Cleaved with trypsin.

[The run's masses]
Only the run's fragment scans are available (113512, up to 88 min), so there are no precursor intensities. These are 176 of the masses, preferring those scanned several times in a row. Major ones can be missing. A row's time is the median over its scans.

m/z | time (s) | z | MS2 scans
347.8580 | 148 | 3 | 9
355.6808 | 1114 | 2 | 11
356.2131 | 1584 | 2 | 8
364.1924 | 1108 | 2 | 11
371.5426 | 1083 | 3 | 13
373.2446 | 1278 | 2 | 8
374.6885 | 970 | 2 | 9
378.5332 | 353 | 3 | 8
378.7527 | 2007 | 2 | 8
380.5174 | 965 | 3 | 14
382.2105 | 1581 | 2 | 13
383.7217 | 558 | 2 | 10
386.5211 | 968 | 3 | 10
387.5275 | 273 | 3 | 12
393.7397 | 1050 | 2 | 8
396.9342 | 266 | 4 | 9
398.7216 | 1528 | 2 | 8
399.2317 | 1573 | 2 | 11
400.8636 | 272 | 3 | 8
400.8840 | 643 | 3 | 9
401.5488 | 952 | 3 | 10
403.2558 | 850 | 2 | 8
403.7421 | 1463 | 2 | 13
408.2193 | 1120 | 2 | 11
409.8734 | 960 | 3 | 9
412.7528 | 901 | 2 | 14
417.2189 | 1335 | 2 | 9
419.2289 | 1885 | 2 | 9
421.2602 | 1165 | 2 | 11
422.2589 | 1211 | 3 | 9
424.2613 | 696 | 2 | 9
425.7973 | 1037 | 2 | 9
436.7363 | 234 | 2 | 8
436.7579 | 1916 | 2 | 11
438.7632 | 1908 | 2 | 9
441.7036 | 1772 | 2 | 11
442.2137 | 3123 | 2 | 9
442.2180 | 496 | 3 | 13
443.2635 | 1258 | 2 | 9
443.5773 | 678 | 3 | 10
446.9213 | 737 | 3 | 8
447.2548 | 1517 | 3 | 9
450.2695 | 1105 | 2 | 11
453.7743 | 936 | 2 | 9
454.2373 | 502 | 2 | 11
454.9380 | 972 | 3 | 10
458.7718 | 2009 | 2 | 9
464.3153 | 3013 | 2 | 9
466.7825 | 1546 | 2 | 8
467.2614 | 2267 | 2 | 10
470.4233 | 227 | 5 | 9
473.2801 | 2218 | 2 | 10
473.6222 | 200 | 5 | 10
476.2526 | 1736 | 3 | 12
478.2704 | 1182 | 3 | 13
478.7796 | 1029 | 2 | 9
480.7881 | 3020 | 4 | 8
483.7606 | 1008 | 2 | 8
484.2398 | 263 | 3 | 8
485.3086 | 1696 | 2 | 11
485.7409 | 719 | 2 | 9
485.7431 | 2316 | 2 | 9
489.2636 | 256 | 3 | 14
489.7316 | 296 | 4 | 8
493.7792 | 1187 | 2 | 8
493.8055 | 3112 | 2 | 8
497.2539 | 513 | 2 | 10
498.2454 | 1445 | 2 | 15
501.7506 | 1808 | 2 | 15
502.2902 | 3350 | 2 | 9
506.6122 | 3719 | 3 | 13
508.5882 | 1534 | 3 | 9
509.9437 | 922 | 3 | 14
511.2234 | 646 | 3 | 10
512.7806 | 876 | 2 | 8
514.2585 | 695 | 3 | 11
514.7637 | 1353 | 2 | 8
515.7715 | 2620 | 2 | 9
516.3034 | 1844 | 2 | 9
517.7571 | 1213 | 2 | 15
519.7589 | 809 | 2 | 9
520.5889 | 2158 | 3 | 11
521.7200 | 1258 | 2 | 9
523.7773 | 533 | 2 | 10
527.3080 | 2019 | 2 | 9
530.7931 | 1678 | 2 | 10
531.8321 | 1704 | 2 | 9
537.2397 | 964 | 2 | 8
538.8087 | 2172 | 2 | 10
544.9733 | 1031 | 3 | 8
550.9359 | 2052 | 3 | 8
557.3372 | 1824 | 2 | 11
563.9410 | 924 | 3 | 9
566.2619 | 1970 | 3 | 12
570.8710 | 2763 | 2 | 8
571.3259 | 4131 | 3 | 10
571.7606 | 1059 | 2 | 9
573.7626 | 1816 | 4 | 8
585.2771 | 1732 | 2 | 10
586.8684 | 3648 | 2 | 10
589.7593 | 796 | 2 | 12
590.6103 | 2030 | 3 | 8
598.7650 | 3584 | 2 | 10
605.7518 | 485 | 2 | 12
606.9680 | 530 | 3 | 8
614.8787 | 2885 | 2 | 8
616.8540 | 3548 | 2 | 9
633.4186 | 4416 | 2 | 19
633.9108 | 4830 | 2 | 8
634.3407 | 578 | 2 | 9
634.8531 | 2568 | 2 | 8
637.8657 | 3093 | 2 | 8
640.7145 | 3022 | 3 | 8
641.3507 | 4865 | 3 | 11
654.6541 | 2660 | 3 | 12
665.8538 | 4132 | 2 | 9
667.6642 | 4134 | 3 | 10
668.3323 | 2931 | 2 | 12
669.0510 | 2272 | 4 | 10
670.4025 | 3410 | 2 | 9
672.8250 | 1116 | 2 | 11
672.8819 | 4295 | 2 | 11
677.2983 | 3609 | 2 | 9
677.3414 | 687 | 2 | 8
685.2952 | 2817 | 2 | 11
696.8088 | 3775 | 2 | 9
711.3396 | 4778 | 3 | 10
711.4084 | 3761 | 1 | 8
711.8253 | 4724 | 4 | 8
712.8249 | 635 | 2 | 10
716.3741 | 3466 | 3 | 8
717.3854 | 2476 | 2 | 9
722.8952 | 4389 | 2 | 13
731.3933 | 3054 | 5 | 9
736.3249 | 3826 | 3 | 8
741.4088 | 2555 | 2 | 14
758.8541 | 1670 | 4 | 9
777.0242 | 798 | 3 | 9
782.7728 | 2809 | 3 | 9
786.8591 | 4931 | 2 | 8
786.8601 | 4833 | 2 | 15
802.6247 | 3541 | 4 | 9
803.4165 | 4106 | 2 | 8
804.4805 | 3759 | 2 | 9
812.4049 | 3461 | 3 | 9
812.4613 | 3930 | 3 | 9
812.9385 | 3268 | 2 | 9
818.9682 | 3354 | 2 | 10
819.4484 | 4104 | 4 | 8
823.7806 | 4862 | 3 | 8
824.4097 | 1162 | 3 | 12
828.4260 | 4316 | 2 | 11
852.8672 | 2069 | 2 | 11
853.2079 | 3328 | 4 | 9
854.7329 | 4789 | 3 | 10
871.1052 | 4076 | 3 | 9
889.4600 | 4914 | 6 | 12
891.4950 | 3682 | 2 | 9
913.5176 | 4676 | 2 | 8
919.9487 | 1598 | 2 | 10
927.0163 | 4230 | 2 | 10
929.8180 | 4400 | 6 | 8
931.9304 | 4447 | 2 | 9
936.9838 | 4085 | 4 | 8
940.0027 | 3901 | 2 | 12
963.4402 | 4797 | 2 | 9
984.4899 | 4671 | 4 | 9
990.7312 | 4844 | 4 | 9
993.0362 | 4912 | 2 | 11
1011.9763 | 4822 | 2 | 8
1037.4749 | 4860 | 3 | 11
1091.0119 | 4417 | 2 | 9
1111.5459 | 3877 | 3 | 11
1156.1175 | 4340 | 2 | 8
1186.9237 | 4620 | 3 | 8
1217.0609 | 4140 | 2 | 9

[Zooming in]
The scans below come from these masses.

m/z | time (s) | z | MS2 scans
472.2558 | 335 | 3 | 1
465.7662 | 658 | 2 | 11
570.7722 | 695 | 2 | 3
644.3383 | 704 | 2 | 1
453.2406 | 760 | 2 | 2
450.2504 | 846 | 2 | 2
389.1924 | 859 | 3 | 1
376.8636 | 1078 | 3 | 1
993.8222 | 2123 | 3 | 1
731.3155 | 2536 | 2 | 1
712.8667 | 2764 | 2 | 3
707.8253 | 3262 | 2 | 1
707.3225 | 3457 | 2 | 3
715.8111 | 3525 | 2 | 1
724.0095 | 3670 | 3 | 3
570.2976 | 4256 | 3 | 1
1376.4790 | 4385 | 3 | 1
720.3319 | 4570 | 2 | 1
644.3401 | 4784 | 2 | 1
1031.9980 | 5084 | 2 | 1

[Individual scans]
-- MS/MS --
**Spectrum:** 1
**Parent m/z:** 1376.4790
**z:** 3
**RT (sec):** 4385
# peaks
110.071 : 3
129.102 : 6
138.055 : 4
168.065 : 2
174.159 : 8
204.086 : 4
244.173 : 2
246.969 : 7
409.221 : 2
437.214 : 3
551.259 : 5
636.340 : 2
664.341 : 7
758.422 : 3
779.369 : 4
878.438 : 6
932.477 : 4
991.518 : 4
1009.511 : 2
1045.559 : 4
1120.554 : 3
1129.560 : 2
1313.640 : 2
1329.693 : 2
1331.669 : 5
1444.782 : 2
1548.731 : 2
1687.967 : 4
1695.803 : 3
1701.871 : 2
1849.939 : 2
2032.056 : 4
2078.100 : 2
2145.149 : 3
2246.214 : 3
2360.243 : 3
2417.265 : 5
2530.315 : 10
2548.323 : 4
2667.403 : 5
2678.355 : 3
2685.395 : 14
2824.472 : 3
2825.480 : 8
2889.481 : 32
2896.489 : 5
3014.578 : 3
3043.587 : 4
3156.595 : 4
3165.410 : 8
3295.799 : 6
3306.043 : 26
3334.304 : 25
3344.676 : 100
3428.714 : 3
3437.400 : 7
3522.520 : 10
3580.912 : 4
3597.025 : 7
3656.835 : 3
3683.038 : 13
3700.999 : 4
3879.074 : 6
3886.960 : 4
Proposed peptide: unknown

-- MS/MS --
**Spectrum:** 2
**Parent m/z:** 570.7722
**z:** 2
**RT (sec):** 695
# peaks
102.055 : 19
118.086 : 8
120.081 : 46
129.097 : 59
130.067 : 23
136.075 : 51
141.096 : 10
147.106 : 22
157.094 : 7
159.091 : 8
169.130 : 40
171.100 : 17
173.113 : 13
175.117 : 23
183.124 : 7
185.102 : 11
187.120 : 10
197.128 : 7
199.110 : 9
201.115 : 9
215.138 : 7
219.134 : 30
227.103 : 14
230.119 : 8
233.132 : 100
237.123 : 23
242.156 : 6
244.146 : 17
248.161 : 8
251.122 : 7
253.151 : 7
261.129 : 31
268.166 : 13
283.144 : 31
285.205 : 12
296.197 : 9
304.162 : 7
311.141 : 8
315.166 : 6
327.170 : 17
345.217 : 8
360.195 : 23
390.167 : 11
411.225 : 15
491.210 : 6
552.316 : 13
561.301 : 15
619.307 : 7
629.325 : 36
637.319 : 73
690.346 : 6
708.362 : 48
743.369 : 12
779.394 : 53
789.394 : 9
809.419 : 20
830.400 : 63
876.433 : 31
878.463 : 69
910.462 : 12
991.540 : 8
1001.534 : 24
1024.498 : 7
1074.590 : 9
Proposed peptide: FYSNPVEER
Conf.: 0.75
Not ruled out: something unlisted, probability 0.25
Annotated peaks:
- E immonium, 102.055
- F immonium, 120.081
- Y immonium, 136.075
- y1, 175.117
- a2, 283.144
- y2, 304.162
- b2, 311.141
- y5 2+, 315.166
- y5, 629.325
- y6, 743.369
- y7, 830.400

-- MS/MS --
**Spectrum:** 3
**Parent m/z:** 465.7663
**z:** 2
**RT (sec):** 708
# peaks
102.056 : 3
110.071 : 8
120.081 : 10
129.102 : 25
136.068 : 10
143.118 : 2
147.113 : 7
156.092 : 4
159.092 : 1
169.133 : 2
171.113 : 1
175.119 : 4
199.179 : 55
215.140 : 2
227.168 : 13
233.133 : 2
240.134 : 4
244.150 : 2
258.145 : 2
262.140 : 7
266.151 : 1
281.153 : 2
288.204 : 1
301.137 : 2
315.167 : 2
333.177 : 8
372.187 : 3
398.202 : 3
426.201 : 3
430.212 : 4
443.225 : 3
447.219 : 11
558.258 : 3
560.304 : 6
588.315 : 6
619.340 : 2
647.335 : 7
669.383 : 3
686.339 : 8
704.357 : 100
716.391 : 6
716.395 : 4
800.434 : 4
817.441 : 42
Proposed peptide: ILGSLNADK
Conf.: 0.99
Not ruled out: n/a
Annotated peaks:
- y1-H2O, 129.102
- LG-CO internal, 143.118
- y1, 147.113
- LG internal, 171.113
- a2, 199.179
- LGS-H2O internal, 240.134
- LGS internal, 258.145
- y2, 262.140
- y3-H2O, 315.167
- y3, 333.177
- GSLN internal, 372.187
- y4, 447.219
- y5, 560.304
- y6, 647.335
- y7-H2O, 686.339
- y7, 704.357
- y8, 817.441

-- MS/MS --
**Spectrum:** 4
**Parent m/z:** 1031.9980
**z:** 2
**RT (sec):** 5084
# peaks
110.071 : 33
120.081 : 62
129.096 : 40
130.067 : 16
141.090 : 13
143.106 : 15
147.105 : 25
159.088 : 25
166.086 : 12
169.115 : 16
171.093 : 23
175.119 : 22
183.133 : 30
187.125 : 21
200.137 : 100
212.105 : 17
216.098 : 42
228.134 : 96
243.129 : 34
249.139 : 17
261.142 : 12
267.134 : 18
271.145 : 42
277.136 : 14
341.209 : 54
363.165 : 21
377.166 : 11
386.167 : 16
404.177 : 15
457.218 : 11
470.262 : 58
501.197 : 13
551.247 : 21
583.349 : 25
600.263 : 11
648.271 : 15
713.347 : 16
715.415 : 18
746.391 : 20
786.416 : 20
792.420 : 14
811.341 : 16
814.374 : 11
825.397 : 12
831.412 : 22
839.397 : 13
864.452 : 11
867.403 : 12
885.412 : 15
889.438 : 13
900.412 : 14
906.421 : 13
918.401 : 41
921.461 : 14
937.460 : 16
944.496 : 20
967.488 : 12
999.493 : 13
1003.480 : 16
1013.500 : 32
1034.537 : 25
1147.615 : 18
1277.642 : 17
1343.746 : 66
Proposed peptide: NPEDM(+15.99)DPVILEFEELVR as its M+2 isotope
Conf.: 0.85
Not ruled out: something unlisted, probability 0.15
Annotated peaks:
- F immonium, 120.081
- y1, 175.119
- b2, 212.105
- y6, 792.420
- y7, 921.461
- y8, 1034.537
- y9, 1147.615
- y11, 1343.746

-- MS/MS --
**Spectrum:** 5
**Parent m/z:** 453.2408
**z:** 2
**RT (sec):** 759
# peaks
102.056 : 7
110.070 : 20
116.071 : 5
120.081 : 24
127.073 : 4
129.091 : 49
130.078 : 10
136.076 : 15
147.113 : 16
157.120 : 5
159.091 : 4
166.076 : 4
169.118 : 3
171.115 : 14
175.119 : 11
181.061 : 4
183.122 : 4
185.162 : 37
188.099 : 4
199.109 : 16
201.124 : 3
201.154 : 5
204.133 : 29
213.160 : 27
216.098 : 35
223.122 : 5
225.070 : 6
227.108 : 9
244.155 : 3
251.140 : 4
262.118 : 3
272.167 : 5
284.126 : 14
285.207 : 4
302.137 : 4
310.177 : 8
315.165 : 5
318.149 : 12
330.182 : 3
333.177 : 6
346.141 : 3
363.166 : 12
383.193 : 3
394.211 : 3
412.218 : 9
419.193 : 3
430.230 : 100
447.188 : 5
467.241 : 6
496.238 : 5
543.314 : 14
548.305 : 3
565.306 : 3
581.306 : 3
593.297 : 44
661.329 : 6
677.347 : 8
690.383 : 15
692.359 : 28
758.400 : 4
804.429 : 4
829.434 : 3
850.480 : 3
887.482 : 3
Proposed peptide: TNFIPEGK
Conf.: 0.99
Not ruled out: n/a
Annotated peaks:
- E immonium, 102.056
- F immonium, 120.081
- y1, 147.113
- y2, 204.133
- b2, 216.098
- PEG internal, 284.126
- y3-H2O, 315.165
- y3, 333.177
- b3-NH3, 346.141
- b3, 363.166
- y4-H2O, 412.218
- y4, 430.230
- y5, 543.314
- y6, 690.383
- y7, 804.429

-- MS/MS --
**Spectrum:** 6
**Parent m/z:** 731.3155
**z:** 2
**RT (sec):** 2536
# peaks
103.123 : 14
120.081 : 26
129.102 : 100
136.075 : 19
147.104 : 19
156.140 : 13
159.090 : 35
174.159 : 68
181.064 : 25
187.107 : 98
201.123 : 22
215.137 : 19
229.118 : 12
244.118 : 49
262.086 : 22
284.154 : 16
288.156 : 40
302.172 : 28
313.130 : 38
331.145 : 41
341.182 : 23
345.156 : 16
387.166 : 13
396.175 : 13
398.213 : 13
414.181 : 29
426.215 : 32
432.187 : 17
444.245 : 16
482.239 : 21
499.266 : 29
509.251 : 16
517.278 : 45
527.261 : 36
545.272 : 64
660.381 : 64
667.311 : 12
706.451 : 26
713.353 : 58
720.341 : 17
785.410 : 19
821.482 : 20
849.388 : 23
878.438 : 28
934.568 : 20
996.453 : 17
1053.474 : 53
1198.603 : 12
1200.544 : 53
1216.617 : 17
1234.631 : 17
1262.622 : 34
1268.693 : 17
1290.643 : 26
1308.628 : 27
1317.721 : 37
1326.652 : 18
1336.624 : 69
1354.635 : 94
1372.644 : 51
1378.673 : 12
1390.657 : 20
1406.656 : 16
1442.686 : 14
Proposed peptide: NM(+15.99)FGFENW(+31.99)VGGR
Conf.: 0.35
Not ruled out: something unlisted, probability 0.65
Annotated peaks:
- F immonium, 120.081
- W immonium, 159.090
- b2, 262.086
- b3-CH4SO, 345.156
- y6, 720.341
- y7, 849.388
- y8, 996.453
- y9, 1053.474
- y10, 1200.544

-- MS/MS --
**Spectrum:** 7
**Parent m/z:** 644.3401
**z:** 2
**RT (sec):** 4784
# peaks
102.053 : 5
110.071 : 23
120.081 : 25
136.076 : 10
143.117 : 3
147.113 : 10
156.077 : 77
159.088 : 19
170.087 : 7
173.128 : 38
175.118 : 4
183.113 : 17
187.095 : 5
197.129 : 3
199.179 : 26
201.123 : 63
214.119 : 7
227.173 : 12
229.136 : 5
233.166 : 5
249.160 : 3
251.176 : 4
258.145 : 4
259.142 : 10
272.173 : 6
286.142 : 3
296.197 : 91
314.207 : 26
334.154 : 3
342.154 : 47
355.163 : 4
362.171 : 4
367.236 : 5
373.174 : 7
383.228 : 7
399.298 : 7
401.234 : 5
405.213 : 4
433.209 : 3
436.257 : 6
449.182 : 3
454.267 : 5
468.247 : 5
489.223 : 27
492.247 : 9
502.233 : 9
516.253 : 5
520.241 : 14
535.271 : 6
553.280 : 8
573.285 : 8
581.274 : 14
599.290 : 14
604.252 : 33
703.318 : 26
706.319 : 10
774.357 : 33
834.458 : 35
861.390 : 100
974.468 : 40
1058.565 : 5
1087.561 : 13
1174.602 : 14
Proposed peptide: ISISQIMENPR
Conf.: 0.75
Not ruled out: something unlisted, probability 0.25
Annotated peaks:
- a2, 173.128
- y1, 175.118
- b2-H2O, 183.113
- b2, 201.123
- y2, 272.173
- b3-H2O, 296.197
- b3, 314.207
- b4-H2O, 383.228
- b4, 401.234
- QIME internal, 502.233
- y9-H2O 2+, 535.271
- y8, 974.468
- y9, 1087.561
- y10, 1174.602

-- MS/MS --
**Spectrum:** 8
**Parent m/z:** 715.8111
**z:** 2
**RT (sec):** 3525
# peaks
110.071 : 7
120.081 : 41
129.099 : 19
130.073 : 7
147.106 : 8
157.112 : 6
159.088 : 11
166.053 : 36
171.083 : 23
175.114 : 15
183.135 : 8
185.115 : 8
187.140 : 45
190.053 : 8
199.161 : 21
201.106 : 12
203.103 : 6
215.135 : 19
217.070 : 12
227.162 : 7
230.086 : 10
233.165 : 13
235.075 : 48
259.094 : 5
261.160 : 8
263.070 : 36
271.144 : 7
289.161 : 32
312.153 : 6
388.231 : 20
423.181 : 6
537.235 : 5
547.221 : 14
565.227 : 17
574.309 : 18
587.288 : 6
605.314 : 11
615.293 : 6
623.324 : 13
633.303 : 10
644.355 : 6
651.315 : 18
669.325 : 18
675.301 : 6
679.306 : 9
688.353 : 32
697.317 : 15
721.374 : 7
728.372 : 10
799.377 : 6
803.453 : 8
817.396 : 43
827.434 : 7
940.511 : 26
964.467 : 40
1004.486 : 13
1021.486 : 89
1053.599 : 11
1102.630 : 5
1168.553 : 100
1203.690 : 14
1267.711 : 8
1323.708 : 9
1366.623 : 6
Proposed peptide: N(+0.98)M(+15.99)FGFENWVGGR
Conf.: 0.99
Not ruled out: n/a
Annotated peaks:
- F immonium, 120.081
- a2, 235.075
- b2, 263.070
- y3, 289.161
- y4, 388.231
- y5, 574.309
- y6, 688.353
- y7-H2O, 799.377
- y7, 817.396
- y8, 964.467
- y9, 1021.486
- y10, 1168.553

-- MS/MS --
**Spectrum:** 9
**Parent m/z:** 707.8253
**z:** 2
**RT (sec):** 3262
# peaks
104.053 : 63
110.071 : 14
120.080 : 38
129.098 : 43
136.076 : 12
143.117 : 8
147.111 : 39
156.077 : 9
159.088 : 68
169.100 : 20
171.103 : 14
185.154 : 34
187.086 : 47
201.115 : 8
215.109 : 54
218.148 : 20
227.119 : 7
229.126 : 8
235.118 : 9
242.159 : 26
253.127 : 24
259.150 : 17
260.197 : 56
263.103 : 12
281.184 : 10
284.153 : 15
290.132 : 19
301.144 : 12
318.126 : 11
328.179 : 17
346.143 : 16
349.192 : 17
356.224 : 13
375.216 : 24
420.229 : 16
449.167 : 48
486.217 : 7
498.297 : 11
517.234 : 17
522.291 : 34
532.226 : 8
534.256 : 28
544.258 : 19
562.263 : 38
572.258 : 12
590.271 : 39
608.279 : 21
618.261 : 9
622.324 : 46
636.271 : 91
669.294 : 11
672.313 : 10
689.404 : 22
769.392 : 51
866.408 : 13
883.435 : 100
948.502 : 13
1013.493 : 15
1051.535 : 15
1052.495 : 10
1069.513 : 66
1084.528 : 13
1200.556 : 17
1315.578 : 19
Proposed peptide: VDMWNFTTAMAK
Conf.: 0.99
Not ruled out: n/a
Annotated peaks:
- M immonium, 104.053
- F immonium, 120.080
- y1, 147.111
- y2, 218.148
- b3, 346.143
- y3, 349.192
- y4, 420.229
- b4, 532.226
- y6, 622.324
- y7, 769.392
- y8-NH3, 866.408
- y8, 883.435
- y9-NH3, 1052.495
- y9, 1069.513
- y10, 1200.556
- y11, 1315.578

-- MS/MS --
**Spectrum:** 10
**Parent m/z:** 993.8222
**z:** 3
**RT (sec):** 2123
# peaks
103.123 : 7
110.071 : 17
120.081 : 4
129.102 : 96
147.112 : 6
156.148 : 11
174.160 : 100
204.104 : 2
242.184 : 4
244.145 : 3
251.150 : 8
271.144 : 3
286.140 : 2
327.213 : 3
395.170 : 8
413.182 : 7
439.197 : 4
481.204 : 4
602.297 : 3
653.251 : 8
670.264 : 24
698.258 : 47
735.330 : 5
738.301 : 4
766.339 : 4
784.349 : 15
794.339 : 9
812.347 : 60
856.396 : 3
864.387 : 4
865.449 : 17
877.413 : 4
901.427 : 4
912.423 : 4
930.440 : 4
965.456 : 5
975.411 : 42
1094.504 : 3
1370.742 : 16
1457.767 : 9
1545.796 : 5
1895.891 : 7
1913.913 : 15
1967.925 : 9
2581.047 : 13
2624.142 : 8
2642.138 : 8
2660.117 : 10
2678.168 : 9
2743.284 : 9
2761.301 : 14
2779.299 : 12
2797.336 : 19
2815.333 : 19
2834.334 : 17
Proposed peptide: not identified

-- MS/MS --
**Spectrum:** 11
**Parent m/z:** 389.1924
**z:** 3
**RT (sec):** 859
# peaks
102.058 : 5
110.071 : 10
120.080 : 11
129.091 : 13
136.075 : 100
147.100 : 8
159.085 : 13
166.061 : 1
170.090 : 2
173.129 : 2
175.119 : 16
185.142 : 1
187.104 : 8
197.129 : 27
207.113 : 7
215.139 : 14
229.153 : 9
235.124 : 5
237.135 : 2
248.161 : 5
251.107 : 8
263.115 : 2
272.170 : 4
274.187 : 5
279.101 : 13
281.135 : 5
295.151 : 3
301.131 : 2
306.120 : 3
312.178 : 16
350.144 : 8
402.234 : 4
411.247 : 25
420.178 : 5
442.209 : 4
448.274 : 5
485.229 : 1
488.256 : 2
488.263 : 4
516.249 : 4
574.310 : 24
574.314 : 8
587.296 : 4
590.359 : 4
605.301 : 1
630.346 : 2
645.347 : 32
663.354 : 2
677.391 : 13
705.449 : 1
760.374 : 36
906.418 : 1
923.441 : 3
Proposed peptide: ELYDAYVHR
Conf.: 0.99
Not ruled out: n/a
Annotated peaks:
- H immonium, 110.071
- Y immonium, 136.075
- y1, 175.119
- a2, 215.139
- VH internal, 237.135
- y2-NH3, 295.151
- y2, 312.178
- y3, 411.247
- y4, 574.310
- y5, 645.347
- y6, 760.374
- y7-NH3, 906.418
- y7, 923.441

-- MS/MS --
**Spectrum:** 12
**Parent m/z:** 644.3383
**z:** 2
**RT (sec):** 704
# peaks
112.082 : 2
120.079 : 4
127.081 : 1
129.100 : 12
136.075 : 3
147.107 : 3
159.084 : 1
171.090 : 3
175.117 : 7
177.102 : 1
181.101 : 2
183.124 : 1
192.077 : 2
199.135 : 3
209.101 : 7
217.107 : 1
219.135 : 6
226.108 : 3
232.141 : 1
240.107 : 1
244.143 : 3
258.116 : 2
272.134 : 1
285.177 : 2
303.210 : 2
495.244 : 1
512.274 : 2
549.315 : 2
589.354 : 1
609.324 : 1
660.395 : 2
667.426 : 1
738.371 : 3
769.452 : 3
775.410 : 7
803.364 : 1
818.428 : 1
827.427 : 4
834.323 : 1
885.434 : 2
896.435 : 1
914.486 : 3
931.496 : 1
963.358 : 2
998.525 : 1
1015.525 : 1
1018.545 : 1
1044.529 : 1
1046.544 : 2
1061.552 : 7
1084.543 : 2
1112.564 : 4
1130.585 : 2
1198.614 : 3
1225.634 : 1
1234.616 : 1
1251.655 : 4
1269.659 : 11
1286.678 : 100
Proposed peptide: AHFRPEFLNR as its M+1 isotope
Conf.: 0.90
Not ruled out: n/a
Annotated peaks:
- F immonium, 120.079
- y1, 175.117
- b2, 209.101
- y2-NH3, 272.134
- b4-NH3, 495.244
- b4, 512.274
- y4, 549.315
- b5, 609.324
- b6, 738.371
- y6, 775.410
- b7, 885.434
- y7-NH3, 914.486
- y7, 931.496
- b8, 998.525
- y8-NH3, 1061.552
- b9, 1112.564
- y9-NH3, 1198.614
- precursor, 1286.678

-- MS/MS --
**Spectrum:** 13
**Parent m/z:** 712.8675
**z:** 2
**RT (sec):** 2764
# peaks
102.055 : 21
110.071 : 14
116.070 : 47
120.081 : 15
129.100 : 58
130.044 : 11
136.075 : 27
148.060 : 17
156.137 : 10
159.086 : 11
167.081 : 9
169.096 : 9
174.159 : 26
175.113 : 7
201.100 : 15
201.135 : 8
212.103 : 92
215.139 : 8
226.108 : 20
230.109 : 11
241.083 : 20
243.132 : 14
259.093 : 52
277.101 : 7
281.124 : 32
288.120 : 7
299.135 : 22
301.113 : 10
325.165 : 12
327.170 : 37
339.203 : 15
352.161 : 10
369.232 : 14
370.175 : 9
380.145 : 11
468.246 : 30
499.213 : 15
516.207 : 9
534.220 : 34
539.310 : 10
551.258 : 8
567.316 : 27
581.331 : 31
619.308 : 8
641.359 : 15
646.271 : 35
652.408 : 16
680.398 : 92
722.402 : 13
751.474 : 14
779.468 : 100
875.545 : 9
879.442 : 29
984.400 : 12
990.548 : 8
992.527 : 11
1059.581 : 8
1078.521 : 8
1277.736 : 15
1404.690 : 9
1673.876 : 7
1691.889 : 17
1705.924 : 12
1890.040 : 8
Proposed peptide: VPQLEIVPNSAEE
Conf.: 0.99
Not ruled out: n/a
Annotated peaks:
- E immonium, 102.055
- y1, 148.060
- y2-H2O, 259.093
- y2, 277.101
- PNS-H2O internal, 281.124
- SAE internal, 288.120
- PNS internal, 299.135
- PQL internal, 339.203
- PNSA internal, 370.175
- PQLE internal, 468.246
- PNSAE internal, 499.213
- b5, 567.316
- PQLEI internal, 581.331
- y6, 646.271
- a6, 652.408
- b6, 680.398
- a7, 751.474
- b7, 779.468
- b9, 990.548
- b10-H2O, 1059.581

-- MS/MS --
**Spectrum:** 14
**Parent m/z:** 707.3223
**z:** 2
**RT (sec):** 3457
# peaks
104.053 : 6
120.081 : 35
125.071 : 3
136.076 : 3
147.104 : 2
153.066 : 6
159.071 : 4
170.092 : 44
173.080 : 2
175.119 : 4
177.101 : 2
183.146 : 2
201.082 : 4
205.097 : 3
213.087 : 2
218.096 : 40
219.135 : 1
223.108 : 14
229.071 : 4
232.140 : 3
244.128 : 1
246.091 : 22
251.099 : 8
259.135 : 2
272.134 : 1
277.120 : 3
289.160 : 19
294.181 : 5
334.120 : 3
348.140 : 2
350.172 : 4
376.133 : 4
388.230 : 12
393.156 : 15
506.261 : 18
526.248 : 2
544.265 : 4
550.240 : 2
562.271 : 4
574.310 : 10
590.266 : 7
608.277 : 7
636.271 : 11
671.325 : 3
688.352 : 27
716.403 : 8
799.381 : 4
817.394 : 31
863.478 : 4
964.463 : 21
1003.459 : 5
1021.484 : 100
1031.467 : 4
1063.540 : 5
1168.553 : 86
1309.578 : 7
Compared with scan 8, the neutral mass is about 16.98 Da lighter. Recurring here: that scan's y3, y4, y5, y6, y7, y8, y9 and y10. Moved by the same mass: scan 8's b2 to 246.091.
Proposed peptide: NMFGFENWVGGR
Conf.: 0.99
Not ruled out: n/a
Annotated peaks:
- M immonium, 104.053
- F immonium, 120.081
- y1, 175.119
- FG-CO internal, 177.101
- FG internal, 205.097
- a2, 218.096
- y2, 232.140
- b2, 246.091
- y3-NH3, 272.134
- FE internal, 277.120
- y3, 289.160
- b3-NH3, 376.133
- y4, 388.230
- b3, 393.156
- y5, 574.310
- y6-NH3, 671.325
- y6, 688.352
- y7-H2O, 799.381
- y7, 817.394
- y8, 964.463
- y9, 1021.484
- y10, 1168.553

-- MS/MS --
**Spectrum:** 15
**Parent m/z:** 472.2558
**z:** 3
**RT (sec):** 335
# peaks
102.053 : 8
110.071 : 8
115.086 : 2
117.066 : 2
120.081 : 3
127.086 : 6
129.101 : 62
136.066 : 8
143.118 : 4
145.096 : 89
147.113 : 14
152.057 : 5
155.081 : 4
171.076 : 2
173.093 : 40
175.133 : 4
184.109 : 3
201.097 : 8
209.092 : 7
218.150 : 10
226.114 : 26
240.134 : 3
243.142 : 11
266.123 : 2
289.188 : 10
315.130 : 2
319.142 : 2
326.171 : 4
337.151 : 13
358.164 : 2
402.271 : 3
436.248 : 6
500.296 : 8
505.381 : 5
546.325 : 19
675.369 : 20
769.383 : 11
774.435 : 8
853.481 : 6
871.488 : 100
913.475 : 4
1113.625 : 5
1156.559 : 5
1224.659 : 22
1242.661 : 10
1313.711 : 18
Proposed peptide: TAENKPVEGSIAAK
Conf.: 0.99
Not ruled out: n/a
Annotated peaks:
- y1-H2O, 129.101
- y3 2+, 145.096
- y1, 147.113
- b2-H2O, 155.081
- b2, 173.093
- y2, 218.150
- y3, 289.188
- AEN internal, 315.130
- PVE internal, 326.171
- y4, 402.271
- y9 2+, 436.248
- y10 2+, 500.296
- y6, 546.325
- y7, 675.369
- y8, 774.435
- y9-H2O, 853.481
- y9, 871.488
- y11, 1113.625
- y12-H2O, 1224.659
- y12, 1242.661
- y13, 1313.711

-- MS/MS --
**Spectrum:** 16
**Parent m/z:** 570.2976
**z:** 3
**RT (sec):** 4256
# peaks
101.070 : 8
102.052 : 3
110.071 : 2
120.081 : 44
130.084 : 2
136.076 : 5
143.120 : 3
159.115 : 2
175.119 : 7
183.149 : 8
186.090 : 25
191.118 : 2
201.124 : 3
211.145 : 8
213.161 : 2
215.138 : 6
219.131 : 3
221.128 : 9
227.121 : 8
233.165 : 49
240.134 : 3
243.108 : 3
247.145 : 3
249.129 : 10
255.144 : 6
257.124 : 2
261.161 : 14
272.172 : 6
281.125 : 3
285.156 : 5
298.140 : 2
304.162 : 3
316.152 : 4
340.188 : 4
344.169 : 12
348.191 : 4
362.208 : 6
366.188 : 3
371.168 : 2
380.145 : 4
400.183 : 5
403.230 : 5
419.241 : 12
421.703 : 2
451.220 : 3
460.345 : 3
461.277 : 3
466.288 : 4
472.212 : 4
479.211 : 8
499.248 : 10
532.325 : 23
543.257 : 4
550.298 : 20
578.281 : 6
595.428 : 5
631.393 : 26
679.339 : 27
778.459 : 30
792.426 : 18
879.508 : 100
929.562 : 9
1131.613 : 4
Proposed peptide: VSEYVPEIIEFVER
Conf.: 0.99
Not ruled out: n/a
Annotated peaks:
- F immonium, 120.081
- Y immonium, 136.076
- a2, 159.115
- y1, 175.119
- b3-H2O, 298.140
- y2, 304.162
- b3, 316.152
- PEI internal, 340.188
- SEY internal, 380.145
- y3, 403.230
- a4, 451.220
- b4, 479.211
- y4, 550.298
- b5, 578.281
- y5, 679.339
- y6, 792.426
- y9, 1131.613
Looks chimeric with: FITFVLFPR, charge 2, m/z 570.33; its peaks: b2 261.161, y2 272.172, b3 362.208, y3 419.241, y4 532.325, y5 631.393, y6 778.459, y7 879.508

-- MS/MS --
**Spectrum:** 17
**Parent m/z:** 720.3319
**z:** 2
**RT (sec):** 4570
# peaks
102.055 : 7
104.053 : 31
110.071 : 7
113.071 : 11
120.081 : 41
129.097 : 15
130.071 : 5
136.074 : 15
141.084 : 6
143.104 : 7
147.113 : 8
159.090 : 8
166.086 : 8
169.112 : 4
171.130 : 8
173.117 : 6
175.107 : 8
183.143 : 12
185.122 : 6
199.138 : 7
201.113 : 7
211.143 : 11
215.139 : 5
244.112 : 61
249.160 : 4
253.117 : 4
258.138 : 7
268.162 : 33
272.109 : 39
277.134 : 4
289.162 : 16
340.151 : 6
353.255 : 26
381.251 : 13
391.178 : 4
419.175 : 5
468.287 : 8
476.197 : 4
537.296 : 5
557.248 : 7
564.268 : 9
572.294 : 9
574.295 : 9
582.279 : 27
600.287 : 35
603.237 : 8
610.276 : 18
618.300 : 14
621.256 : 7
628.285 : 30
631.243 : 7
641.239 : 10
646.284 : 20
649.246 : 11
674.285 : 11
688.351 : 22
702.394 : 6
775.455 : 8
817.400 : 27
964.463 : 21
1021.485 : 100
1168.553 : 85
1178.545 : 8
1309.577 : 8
Relative to scan 14, the neutral mass is about 26.02 Da heavier. The peaks in common include scan 14's y3, y6, y7, y8, y9 and y10. Shifted by that mass: that scan's b2 to 272.109, b3 to 419.175.
Proposed peptide: (+26.02)-NMFGFENWVGGR
Conf.: 0.85
Not ruled out: something unlisted, probability 0.15
Annotated peaks:
- E immonium, 102.055
- M immonium, 104.053
- a1, 113.071
- F immonium, 120.081
- W immonium, 159.090
- a2, 244.112
- b2, 272.109
- y3, 289.162
- a3, 391.178
- b3, 419.175
- b4, 476.197
- y6, 688.351
- y7, 817.400
- y8, 964.463
- y9, 1021.485
- y10, 1168.553

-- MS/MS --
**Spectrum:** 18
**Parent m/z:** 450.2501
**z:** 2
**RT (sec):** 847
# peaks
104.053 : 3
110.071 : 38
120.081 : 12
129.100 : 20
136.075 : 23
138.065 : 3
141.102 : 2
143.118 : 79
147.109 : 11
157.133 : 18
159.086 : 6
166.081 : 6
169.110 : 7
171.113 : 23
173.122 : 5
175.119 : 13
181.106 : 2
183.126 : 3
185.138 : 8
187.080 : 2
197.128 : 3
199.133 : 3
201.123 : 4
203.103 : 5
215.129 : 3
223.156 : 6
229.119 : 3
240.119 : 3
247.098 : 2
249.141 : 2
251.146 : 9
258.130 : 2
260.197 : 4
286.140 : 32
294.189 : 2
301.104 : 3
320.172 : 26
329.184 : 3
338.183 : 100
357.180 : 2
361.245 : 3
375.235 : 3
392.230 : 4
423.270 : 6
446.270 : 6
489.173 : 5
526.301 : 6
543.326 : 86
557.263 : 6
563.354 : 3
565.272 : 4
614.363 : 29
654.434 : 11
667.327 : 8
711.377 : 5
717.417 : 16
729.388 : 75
Proposed peptide: GIDAPALSR
Conf.: 0.99
Not ruled out: n/a
Annotated peaks:
- a2, 143.118
- b2, 171.113
- y1, 175.119
- LS internal, 201.123
- y4-NH3 2+, 215.129
- ID internal, 229.119
- b3, 286.140
- a4, 329.184
- b4, 357.180
- y3, 375.235
- y4, 446.270
- y5-NH3, 526.301
- y5, 543.326
- y6, 614.363
- y7-H2O, 711.377
- y7, 729.388

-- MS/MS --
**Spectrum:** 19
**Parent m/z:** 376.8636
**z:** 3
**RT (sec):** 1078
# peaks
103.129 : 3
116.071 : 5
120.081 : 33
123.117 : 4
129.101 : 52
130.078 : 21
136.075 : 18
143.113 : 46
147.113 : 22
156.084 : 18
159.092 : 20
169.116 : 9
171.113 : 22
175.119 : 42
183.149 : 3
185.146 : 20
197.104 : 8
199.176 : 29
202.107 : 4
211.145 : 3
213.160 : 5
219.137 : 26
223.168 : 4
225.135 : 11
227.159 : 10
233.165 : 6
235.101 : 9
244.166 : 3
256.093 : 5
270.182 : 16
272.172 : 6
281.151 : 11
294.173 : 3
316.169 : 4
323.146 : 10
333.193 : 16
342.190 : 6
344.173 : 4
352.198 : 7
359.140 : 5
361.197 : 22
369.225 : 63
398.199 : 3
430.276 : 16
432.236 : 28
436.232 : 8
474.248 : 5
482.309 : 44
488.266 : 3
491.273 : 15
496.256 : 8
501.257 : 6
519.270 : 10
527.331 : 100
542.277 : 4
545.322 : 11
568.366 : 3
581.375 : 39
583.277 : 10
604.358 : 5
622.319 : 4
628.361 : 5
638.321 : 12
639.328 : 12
Proposed peptide: ANHLM(+15.99)IAWR as its M+1 isotope
Conf.: 0.99
Not ruled out: n/a
Annotated peaks:
- W immonium, 159.092
- y1, 175.119
- b3, 323.146
- y2-NH3, 344.173
- y2, 361.197
- y3, 432.236
- b4, 436.232
- b5-CH4SO, 519.270
- y4, 545.322
- b5, 583.277
- y5-CH4SO, 628.361

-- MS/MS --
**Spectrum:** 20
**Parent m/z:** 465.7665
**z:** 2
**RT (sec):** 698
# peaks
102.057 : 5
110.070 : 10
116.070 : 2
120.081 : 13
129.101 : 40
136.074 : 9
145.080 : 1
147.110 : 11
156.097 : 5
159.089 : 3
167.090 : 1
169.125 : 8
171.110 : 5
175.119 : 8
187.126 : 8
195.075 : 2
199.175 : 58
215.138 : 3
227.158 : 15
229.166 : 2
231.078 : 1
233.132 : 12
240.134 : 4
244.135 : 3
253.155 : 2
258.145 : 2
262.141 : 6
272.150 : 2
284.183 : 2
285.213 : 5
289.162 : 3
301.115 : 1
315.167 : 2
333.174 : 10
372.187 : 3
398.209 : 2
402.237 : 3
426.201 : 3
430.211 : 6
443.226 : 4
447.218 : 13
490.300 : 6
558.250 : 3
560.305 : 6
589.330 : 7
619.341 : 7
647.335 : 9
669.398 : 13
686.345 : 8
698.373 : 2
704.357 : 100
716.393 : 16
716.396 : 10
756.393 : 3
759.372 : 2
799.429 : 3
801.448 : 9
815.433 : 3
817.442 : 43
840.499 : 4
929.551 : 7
The same precursor as scan 3 and at about the same time. Shared peaks include scan 3's y1, y2, y3, y4, y5, y6, y7 and y8.
Proposed peptide: ILGSLNADK
Conf.: 0.99
Not ruled out: n/a
Annotated peaks:
- y1-H2O, 129.101
- y1, 147.110
- LGS-H2O internal, 240.134
- LGS internal, 258.145
- y2, 262.141
- NAD internal, 301.115
- y3-H2O, 315.167
- y3, 333.174
- GSLN internal, 372.187
- y4, 447.218
- y5, 560.305
- y6, 647.335
- b7, 669.398
- y7-H2O, 686.345
- y7, 704.357
- y8-H2O, 799.429
- y8, 817.442

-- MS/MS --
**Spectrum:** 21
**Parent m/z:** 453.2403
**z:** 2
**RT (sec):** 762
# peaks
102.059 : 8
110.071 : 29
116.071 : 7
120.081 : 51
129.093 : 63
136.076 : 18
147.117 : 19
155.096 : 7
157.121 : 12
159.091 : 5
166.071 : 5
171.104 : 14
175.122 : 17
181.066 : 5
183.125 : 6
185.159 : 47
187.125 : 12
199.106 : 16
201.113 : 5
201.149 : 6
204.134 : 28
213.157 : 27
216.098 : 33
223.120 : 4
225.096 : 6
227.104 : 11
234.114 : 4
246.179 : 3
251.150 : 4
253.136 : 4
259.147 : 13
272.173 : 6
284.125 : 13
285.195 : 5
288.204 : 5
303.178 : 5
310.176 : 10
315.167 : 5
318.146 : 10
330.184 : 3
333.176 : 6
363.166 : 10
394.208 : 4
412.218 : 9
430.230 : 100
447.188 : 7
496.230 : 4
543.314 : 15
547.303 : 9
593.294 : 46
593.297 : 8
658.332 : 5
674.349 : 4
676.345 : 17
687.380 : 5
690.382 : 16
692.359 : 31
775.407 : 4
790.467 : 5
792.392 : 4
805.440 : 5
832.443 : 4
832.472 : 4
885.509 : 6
The same precursor as scan 5 and at about the same time. Shared peaks include scan 5's b2, b3, y2, y3, y4, y5 and y6.
Proposed peptide: TNFIPEGK
Conf.: 0.99
Not ruled out: n/a
Annotated peaks:
- F immonium, 120.081
- y2, 204.134
- b2, 216.098
- PEG internal, 284.125
- y3-H2O, 315.167
- y3, 333.176
- b3, 363.166
- y4-H2O, 412.218
- y4, 430.230
- y5, 543.314
- y6, 690.382

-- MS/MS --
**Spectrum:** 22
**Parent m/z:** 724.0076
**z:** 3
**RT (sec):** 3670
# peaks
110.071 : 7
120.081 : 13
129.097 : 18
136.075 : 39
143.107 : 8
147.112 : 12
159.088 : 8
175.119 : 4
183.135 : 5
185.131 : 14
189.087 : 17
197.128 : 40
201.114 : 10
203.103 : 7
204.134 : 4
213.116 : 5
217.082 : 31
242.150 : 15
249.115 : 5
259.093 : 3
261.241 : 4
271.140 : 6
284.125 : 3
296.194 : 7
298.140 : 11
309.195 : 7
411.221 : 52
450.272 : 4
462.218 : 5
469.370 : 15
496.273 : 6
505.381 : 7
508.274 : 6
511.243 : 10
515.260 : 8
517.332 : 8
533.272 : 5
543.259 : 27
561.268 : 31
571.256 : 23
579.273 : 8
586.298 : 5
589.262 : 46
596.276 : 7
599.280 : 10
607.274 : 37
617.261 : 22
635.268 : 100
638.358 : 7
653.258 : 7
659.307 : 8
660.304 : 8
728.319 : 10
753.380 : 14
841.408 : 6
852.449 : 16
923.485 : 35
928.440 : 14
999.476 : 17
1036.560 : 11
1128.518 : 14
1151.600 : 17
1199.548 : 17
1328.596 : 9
Proposed peptide: SEIQAALEEAEASLEHEEGK
Conf.: 0.50
Not ruled out: SELQAALEEAEASLEHEEGK, probability 0.50
Annotated peaks for the first candidate:
- H immonium, 110.071
- y1, 147.112
- a2, 189.087
- y2, 204.134
- b2, 217.082
- y4, 462.218
- b5-H2O, 511.243
- y5, 599.280
- y6, 728.319
- y7, 841.408
- y8, 928.440
- y9, 999.476
- y10, 1128.518
- y11, 1199.548
- y12, 1328.596

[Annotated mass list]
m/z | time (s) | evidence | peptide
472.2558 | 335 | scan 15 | TAENKPVEGSIAAK
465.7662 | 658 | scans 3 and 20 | ILGSLNADK
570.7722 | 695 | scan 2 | FYSNPVEER (uncertain)
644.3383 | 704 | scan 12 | AHFRPEFLNR as its M+1 isotope
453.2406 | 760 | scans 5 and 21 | TNFIPEGK
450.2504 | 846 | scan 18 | GIDAPALSR
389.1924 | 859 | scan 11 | ELYDAYVHR
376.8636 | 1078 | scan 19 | ANHLM(+15.99)IAWR as its M+1 isotope
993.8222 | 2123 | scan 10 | unlabelled
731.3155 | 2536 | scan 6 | NM(+15.99)FGFENW(+31.99)VGGR (only a guess)
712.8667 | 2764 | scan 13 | VPQLEIVPNSAEE
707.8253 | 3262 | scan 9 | VDMWNFTTAMAK
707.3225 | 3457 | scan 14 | NMFGFENWVGGR
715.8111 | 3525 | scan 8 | N(+0.98)M(+15.99)FGFENWVGGR
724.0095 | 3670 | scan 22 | SEIQAALEEAEASLEHEEGK (I or L uncertain)
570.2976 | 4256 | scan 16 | VSEYVPEIIEFVER
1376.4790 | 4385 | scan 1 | unlabelled
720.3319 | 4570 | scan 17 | (+26.02)-NMFGFENWVGGR
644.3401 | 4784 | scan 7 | ISISQIMENPR (uncertain)
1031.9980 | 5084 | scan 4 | NPEDM(+15.99)DPVILEFEELVR as its M+2 isotope